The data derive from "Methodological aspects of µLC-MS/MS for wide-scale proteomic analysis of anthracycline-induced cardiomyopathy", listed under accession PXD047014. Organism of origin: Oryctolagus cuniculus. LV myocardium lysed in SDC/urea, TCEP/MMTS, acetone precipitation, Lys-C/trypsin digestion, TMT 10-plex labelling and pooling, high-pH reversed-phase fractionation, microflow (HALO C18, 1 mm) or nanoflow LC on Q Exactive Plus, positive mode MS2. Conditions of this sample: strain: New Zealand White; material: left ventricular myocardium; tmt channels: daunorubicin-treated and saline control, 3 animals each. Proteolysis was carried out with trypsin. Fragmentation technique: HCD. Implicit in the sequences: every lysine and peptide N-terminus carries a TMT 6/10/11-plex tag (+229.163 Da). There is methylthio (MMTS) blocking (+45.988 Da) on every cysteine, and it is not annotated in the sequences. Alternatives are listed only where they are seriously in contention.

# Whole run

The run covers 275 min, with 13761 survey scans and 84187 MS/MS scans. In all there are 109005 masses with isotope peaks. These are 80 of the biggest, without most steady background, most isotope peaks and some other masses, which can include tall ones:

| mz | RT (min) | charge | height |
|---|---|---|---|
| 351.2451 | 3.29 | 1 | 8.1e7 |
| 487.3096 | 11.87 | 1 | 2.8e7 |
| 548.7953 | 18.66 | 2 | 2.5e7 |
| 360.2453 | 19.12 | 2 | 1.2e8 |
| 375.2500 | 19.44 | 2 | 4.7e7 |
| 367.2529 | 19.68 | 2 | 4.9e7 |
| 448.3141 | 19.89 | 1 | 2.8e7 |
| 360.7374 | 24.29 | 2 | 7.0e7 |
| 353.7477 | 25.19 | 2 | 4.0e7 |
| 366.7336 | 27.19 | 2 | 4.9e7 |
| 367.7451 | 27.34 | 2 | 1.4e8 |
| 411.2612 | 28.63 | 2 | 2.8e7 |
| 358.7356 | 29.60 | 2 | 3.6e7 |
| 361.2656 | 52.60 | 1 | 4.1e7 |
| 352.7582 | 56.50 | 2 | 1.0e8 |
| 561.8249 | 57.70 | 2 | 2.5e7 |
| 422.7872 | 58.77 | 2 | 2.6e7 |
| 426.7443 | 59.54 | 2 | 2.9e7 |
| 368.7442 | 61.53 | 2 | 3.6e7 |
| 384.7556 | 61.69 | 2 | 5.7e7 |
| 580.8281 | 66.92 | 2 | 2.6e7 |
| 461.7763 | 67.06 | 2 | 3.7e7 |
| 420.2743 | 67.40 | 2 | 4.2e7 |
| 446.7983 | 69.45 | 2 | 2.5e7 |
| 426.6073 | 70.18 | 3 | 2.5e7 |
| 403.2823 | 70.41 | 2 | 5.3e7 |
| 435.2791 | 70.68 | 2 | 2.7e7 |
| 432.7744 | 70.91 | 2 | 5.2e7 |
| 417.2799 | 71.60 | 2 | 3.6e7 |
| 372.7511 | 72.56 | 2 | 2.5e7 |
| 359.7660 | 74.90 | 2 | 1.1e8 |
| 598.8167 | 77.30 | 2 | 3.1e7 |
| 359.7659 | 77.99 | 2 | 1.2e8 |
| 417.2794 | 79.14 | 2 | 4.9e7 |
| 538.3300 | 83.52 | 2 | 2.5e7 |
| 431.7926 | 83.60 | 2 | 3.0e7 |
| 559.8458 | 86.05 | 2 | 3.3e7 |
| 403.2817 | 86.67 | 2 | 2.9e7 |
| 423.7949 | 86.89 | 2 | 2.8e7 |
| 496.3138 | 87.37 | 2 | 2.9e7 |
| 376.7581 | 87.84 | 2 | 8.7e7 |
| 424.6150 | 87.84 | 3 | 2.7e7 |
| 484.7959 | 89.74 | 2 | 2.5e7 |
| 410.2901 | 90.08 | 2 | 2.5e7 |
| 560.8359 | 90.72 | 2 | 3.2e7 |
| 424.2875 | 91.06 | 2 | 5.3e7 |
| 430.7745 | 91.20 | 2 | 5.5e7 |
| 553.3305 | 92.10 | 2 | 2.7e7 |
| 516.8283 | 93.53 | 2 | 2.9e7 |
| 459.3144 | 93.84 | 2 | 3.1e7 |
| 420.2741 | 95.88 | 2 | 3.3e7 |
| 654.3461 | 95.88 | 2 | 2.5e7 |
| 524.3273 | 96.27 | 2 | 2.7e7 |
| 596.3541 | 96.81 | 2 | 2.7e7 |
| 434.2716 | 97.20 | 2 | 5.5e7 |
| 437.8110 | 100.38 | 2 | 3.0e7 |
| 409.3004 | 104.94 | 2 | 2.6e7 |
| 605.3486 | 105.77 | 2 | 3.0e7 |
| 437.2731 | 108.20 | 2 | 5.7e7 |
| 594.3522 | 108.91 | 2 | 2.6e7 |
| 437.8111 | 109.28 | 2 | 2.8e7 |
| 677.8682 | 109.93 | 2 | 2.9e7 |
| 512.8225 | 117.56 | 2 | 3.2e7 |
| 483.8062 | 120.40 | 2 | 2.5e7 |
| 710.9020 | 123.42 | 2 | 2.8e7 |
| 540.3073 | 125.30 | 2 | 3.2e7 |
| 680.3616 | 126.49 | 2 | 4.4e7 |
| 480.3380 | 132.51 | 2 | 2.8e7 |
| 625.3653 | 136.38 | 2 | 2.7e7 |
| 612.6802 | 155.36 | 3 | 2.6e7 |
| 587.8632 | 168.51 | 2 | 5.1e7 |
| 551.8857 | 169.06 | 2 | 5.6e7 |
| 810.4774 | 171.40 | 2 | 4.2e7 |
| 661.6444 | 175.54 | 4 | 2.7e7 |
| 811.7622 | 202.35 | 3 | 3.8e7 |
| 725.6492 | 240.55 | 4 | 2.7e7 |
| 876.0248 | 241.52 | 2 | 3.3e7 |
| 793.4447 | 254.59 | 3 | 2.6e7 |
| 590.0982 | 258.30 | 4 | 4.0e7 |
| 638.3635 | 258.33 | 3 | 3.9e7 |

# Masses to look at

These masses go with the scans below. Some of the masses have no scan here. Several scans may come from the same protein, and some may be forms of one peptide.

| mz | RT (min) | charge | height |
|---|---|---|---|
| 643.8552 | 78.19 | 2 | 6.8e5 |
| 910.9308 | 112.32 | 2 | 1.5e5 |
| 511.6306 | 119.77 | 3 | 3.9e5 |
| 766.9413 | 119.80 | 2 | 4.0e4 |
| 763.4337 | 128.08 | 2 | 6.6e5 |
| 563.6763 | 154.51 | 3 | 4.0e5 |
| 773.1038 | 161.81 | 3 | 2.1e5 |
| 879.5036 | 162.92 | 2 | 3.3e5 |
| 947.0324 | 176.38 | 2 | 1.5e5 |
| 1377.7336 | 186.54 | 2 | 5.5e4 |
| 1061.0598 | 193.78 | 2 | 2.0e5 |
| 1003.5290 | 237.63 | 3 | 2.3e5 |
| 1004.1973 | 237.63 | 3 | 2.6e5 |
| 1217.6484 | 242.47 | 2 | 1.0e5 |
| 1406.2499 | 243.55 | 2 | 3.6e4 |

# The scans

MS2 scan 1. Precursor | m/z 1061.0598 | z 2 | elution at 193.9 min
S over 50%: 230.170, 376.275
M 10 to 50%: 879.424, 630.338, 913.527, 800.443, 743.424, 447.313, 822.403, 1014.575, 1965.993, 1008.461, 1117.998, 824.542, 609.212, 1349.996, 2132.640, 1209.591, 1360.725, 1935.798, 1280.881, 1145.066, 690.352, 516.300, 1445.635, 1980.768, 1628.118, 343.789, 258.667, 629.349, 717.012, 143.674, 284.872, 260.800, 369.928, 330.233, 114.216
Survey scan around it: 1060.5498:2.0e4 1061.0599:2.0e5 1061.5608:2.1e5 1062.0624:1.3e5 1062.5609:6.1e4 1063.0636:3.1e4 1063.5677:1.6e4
Identified fragments: 376.28 (y1); 447.31 (y2); 822.40 (y5); 879.42 (y6); 1008.46 (y7); 516.30 (b4); 630.34 (b6); 743.42 (b7); 800.44 (b8); 913.53 (b9); 1014.58 (b10); 330.23 (a2); 230.17 (whole tag)
ID: GAGTGGLGLTVEGPCEAK, probability 0.99
Protein: Filamin C (FLNC, A0A5F9DNN5)

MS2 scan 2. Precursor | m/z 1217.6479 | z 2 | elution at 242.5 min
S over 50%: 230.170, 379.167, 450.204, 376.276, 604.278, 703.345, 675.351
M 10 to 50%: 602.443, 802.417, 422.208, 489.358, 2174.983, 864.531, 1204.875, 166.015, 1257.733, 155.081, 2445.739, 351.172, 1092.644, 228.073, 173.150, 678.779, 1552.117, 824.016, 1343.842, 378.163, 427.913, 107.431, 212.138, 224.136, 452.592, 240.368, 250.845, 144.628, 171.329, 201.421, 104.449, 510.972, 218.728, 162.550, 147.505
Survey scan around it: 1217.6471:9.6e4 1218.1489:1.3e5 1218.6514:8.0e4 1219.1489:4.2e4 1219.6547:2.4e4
Identified fragments: 376.28 (y1); 489.36 (y2); 602.44 (y3); 864.53 (y5); 1092.64 (y7); 379.17 (b1); 450.20 (b2); 604.28 (b4); 703.35 (b5); 802.42 (b6); 351.17 (a1); 422.21 (a2); 675.35 (a5); 155.08 (int(PG)); 230.17 (whole tag)
ID: CAPGVVGPAEADIDFDIIK, probability 0.99
Protein: Filamin C (FLNC, A0A5F9DNN5)

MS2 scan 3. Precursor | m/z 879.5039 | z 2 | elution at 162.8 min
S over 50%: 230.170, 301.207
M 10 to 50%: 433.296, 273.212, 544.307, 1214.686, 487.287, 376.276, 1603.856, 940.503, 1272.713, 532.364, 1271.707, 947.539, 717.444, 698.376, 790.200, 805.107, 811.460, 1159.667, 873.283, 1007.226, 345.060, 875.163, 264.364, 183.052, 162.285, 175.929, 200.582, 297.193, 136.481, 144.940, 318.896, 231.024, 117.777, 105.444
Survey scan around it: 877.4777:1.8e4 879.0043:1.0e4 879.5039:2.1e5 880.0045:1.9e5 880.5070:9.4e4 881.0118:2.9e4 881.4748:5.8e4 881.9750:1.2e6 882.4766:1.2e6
Identified fragments: 376.28 (y1); 433.30 (y2); 532.36 (y3); 717.44 (y5); 947.54 (y7); 1214.69 (y10); 1271.71 (y11); 301.21 (b1); 487.29 (b2); 544.31 (b3); 698.38 (b5); 811.46 (b6); 940.50 (b7); 273.21 (a1); 230.17 (whole tag); 1272.71 (y11 iso1)
ID: AWGPGLETGQVGK, probability 0.99
Protein: Filamin C (FLNC, A0A5F9DNN5)

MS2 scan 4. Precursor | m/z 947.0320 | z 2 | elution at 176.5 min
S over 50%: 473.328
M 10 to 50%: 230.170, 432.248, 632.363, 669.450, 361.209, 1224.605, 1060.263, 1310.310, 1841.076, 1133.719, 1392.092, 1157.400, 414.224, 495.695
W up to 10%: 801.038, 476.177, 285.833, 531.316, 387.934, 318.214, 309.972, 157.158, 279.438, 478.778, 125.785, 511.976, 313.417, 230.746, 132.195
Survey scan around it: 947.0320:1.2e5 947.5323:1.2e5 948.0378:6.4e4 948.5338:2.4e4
Identified fragments: 473.33 (y2); 669.45 (y4); 361.21 (b1); 432.25 (b2); 531.32 (b3); 632.36 (b4); 1224.61 (b10); 230.17 (whole tag)
ID: MAVTVTYGGDPVPK, probability 0.90
Protein: Filamin C (FLNC, A0A5F9DNN5)

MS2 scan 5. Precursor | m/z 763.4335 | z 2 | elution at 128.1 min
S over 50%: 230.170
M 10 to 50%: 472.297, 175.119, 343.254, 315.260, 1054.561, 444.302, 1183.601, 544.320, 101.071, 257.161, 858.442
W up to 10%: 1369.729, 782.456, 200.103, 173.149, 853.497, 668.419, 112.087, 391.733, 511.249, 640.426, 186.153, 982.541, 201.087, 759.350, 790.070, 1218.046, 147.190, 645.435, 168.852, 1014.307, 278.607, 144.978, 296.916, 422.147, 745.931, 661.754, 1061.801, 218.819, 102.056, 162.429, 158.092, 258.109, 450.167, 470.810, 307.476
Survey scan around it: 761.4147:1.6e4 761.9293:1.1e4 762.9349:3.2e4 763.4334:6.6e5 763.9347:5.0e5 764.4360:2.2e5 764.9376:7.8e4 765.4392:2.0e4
Identified fragments: 175.12 (y1); 544.32 (y5); 858.44 (y9); 1054.56 (y11); 1183.60 (y12); 343.25 (b1); 472.30 (b2); 668.42 (b4); 782.46 (b6); 853.50 (b7); 982.54 (b8); 158.09 (y1-NH3); 257.16 (y2-NH3); 315.26 (a1); 444.30 (a2); 640.43 (a4); 200.10 (int(AQ)); 201.09 (int(AE)); 258.11 (int(GAE)); 511.25 (int(PVGGAE)); 101.07 (immonium Q); 102.06 (immonium E); 112.09 (immonium R-NH3); 230.17 (whole tag)
ID: LEPVGGAEAQAVR, probability 0.99
Protein: Filamin C (FLNC, A0A5F9DNN5)

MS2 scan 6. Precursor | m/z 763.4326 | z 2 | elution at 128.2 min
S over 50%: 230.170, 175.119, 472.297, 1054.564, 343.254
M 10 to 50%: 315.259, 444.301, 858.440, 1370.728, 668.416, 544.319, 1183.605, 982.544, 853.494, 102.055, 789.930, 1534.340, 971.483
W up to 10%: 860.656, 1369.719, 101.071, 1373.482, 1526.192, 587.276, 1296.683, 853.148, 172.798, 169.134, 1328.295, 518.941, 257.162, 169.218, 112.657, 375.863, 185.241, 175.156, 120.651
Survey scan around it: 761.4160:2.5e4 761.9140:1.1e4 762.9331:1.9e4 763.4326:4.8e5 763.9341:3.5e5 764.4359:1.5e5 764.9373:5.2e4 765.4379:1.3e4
The same precursor as scan 5 and at about the same time. Recurring here: scan 5's b4, b7, b8, y1, y5, y9, y11 and y12.
Identified fragments: 175.12 (y1); 544.32 (y5); 858.44 (y9); 1054.56 (y11); 1183.61 (y12); 343.25 (b1); 472.30 (b2); 668.42 (b4); 853.49 (b7); 982.54 (b8); 257.16 (y2-NH3); 315.26 (a1); 444.30 (a2); 101.07 (immonium Q); 102.06 (immonium E); 230.17 (whole tag)
ID: LEPVGGAEAQAVR, probability 0.99
Protein: Filamin C (FLNC, A0A5F9DNN5)

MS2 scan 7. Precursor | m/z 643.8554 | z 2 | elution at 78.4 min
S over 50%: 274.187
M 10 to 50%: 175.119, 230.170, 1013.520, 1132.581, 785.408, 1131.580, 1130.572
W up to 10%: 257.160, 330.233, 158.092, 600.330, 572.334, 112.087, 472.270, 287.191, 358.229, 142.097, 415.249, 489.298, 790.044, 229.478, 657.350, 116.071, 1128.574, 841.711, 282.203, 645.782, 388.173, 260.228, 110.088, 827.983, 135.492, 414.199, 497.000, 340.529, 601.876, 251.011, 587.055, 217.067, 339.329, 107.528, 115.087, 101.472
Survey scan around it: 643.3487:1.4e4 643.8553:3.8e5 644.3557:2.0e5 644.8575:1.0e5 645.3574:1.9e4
Identified fragments: 175.12 (y1); 274.19 (y2); 287.19 (b1); 358.23 (b2); 415.25 (b3); 472.27 (b4); 600.33 (b5); 657.35 (b6); 785.41 (b7); 1013.52 (b9); 158.09 (y1-NH3); 257.16 (y2-NH3); 330.23 (a2); 572.33 (a5); 414.20 (int(GQLD)); 112.09 (immonium R-NH3); 230.17 (whole tag)
ID: GAGGQGQLDVR, probability 0.99
Protein: Filamin C (FLNC, A0A5F9DNN5)

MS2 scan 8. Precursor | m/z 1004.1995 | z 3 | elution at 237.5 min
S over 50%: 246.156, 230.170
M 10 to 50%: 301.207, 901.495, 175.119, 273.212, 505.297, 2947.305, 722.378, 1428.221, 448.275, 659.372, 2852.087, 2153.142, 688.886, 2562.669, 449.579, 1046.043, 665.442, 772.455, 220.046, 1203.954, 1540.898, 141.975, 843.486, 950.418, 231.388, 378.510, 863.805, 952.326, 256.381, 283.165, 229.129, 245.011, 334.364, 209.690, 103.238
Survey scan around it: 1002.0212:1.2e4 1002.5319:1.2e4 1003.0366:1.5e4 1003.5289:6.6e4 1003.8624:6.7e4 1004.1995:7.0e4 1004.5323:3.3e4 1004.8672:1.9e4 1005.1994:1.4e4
Identified fragments: 175.12 (y1); 246.16 (y2); 722.38 (y6); 688.89 (y10^2); 301.21 (b1); 448.28 (b2); 505.30 (b3); 659.37 (b5); 772.46 (b6); 901.50 (b7); 229.13 (y2-NH3); 273.21 (a1); 230.17 (whole tag)
ID: AFGPGLEPTGCIVDKPAEFTIDAR with an M+2 precursor, probability 0.90
Protein: Filamin C (FLNC, A0A5F9DNN5)

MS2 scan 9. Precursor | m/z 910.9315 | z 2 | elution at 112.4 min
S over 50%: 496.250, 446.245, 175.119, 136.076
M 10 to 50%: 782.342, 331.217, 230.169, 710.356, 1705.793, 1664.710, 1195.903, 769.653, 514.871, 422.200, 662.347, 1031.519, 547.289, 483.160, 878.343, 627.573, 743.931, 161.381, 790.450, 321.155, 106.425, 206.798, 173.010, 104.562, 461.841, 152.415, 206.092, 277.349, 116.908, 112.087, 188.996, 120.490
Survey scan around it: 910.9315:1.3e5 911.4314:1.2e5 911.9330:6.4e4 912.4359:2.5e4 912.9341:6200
Identified fragments: 175.12 (y1); 496.25 (y4); 782.34 (y7); 331.22 (b1); 446.25 (b2); 547.29 (b3); 710.36 (b4); 321.16 (y2-NH3); 422.20 (y3-NH3); 112.09 (immonium R-NH3); 136.08 (immonium Y); 230.17 (whole tag)
ID: TDTYLTDNGDGTYR, probability 0.99
Protein: Filamin C (FLNC, A0A5F9DNN5)

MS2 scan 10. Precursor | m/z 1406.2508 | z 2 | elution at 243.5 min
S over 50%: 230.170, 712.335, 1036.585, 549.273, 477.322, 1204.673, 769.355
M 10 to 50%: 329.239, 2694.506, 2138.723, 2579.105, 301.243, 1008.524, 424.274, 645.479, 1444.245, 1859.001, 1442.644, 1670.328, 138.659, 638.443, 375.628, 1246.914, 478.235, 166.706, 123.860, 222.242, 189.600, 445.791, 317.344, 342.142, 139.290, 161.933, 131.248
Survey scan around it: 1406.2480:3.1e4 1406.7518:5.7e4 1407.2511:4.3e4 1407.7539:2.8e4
Identified fragments: 477.32 (y2); 1036.59 (y7); 1204.67 (y9); 329.24 (b1); 478.24 (b2); 549.27 (b3); 712.34 (b4); 769.36 (b5); 301.24 (a1); 230.17 (whole tag)
ID: VCAYGPGLTGGLVGSPAPFSIDTK, probability 0.90
Protein: Filamin C (FLNC, A0A5F9DNN5)

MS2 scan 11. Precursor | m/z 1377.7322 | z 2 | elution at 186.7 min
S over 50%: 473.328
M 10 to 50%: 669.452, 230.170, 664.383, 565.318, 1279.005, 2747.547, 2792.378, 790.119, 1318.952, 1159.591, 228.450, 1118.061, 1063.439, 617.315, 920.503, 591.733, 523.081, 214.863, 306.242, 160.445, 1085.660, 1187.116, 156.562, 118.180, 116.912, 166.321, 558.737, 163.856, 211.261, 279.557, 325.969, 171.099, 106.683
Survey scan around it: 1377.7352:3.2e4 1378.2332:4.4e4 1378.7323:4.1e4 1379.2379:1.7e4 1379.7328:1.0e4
Identified fragments: 473.33 (y2); 669.45 (y4); 565.32 (b3); 664.38 (b4); 920.50 (b6); 230.17 (whole tag)
ID: YTAVQQGNMAVTVTYGGDPVPK, probability 0.60; or anything else, probability 0.40
Protein: Filamin C (FLNC, A0A5F9DNN5), if the peptide is right

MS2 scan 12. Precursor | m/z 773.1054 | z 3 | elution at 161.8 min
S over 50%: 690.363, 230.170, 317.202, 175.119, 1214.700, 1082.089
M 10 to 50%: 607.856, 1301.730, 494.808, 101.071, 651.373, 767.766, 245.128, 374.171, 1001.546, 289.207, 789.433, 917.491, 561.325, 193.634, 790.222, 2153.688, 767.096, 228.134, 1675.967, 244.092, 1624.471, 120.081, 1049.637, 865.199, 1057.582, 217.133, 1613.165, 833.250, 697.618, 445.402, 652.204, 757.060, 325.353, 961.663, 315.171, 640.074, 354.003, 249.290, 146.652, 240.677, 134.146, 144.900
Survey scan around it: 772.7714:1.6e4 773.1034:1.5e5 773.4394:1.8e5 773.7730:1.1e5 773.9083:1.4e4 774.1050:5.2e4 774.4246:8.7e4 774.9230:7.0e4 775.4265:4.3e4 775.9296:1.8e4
Identified fragments: 175.12 (y1); 494.81 (y7^2); 1214.70 (y9); 607.86 (y9^2); 1301.73 (y10); 651.37 (y10^2); 317.20 (b1); 561.33 (b3); 690.36 (b4); 789.43 (b5); 917.49 (b6); 289.21 (a1); 767.10 (precursor-H2O^3); 217.13 (int(PF-CO)); 228.13 (int(VQ)); 245.13 (int(PF)); 374.17 (int(PFE)); 101.07 (immonium Q); 120.08 (immonium F); 230.17 (whole tag)
ID: SPFEVQVSPEAGTQKVR, probability 0.99
Protein: Filamin C (FLNC, A0A5F9DNN5)

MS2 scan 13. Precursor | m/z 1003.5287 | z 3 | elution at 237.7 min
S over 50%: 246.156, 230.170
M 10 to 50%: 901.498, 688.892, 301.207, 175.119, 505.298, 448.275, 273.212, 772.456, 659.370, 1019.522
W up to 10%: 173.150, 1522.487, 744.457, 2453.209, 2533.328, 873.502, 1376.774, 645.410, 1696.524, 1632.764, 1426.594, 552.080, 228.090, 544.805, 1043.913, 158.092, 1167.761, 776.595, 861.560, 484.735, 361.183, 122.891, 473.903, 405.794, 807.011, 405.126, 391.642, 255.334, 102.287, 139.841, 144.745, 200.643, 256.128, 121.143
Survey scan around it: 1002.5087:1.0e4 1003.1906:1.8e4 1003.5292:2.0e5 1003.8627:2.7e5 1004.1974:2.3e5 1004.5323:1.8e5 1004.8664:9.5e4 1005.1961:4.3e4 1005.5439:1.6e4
Identified fragments: 175.12 (y1); 246.16 (y2); 361.18 (y3); 1019.52 (y9); 1376.77 (y10); 688.89 (y10^2); 301.21 (b1); 448.28 (b2); 505.30 (b3); 659.37 (b5); 772.46 (b6); 901.50 (b7); 158.09 (y1-NH3); 273.21 (a1); 744.46 (a6); 873.50 (a7); 256.13 (int(PTG)); 405.13 (int(PTGC)); 230.17 (whole tag)
ID: AFGPGLEPTGCIVDKPAEFTIDAR, probability 0.90
Protein: Filamin C (FLNC, A0A5F9DNN5)

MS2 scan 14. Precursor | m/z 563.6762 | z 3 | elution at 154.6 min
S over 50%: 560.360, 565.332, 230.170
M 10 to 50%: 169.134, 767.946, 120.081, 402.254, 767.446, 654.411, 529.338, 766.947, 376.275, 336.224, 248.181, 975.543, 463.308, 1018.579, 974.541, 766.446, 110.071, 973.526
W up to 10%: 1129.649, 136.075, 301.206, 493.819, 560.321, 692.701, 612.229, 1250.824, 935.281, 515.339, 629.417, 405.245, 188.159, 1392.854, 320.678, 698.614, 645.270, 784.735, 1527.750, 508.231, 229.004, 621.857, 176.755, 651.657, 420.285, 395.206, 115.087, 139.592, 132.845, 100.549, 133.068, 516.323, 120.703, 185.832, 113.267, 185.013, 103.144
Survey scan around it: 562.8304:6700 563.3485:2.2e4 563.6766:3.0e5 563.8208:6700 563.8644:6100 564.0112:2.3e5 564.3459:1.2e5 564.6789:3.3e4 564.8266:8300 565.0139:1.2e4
Identified fragments: 376.28 (y1); 463.31 (y2); 560.36 (y3); 1018.58 (y7); 301.21 (b1); 402.25 (b2); 515.34 (b3); 336.22 (b4^2); 1129.65 (b8); 565.33 (b8^2); 654.41 (b4-NH3); 120.08 (immonium F); 230.17 (whole tag)
ID: ATIRPVFDPSK, probability 0.99
Protein: Filamin C (FLNC, A0A5F9DNN5)

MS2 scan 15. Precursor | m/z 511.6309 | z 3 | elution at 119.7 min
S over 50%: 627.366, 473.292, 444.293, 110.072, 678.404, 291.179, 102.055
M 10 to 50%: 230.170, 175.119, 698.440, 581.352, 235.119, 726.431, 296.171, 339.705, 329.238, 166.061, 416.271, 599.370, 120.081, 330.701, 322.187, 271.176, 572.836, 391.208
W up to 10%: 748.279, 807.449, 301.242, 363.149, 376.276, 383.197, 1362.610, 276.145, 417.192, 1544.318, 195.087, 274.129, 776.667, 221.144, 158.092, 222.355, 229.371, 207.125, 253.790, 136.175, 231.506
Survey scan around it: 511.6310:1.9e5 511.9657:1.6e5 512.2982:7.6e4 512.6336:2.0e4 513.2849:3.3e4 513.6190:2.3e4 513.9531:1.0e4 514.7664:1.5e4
Identified fragments: 175.12 (y1); 444.29 (y4); 581.35 (y5); 291.18 (y5^2); 678.40 (y6); 339.71 (y6^2); 807.45 (y7); 329.24 (b1); 416.27 (b2); 473.29 (b3); 627.37 (b5); 726.43 (b6); 158.09 (y1-NH3); 271.18 (y2-NH3); 301.24 (a1); 599.37 (a5); 698.44 (a6); 195.09 (int(HG)); 207.13 (int(PH-CO)); 235.12 (int(PH)); 391.21 (int(PHGV)); 102.06 (immonium E); 110.07 (immonium H); 230.17 (whole tag)
ID: VSGPGVEPHGVLR, probability 0.99
Protein: Filamin C (FLNC, A0A5F9DNN5)

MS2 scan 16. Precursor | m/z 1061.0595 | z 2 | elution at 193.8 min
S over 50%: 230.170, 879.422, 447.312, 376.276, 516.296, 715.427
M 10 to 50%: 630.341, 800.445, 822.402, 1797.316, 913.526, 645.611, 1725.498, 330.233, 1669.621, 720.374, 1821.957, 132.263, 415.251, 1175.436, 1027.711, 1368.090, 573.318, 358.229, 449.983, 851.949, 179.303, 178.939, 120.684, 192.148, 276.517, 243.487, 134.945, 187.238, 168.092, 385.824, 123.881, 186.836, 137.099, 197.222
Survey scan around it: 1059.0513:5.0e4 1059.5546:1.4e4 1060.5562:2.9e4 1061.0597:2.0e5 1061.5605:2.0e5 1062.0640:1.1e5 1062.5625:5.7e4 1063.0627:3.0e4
Same precursor as scan 1 and at about the same time. Shared peaks include that scan's b4, b6, b8, b9, y1, y2, y5 and y6.
Identified fragments: 376.28 (y1); 447.31 (y2); 822.40 (y5); 879.42 (y6); 358.23 (b2); 415.25 (b3); 516.30 (b4); 573.32 (b5); 630.34 (b6); 800.45 (b8); 913.53 (b9); 330.23 (a2); 230.17 (whole tag)
ID: GAGTGGLGLTVEGPCEAK, probability 0.99
Protein: Filamin C (FLNC, A0A5F9DNN5)

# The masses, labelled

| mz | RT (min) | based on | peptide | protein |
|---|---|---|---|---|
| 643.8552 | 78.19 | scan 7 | GAGGQGQLDVR | FLNC |
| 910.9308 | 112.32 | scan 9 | TDTYLTDNGDGTYR | FLNC |
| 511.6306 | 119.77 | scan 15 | VSGPGVEPHGVLR | FLNC |
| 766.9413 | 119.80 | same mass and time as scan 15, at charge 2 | VSGPGVEPHGVLR | FLNC |
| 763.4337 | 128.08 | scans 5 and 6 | LEPVGGAEAQAVR | FLNC |
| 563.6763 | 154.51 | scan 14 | ATIRPVFDPSK | FLNC |
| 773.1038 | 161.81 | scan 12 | SPFEVQVSPEAGTQKVR | FLNC |
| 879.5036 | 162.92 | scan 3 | AWGPGLETGQVGK | FLNC |
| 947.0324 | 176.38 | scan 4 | MAVTVTYGGDPVPK | FLNC |
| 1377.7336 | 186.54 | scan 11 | YTAVQQGNMAVTVTYGGDPVPK (uncertain) | FLNC, if the peptide is right |
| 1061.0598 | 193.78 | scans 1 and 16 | GAGTGGLGLTVEGPCEAK | FLNC |
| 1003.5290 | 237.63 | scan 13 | AFGPGLEPTGCIVDKPAEFTIDAR | FLNC |
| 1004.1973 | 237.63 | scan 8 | AFGPGLEPTGCIVDKPAEFTIDAR with an M+2 precursor | FLNC |
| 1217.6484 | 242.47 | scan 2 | CAPGVVGPAEADIDFDIIK | FLNC |
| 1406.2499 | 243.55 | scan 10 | VCAYGPGLTGGLVGSPAPFSIDTK | FLNC |

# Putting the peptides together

- Scans 1, 2, 3, 4, 5, 6, 7, 8, 9, 10, 12, 13, 14, 15 and 16: 12 peptides of Filamin C (FLNC, A0A5F9DNN5). These scans cover residues 462-491, 575-598, 708-726, 843-856, 895-905, 918-930, 968-1009, 1050-1060, 1158-1170 and 1203-1216 of its 2628 residues. Scan 11 may belong here too.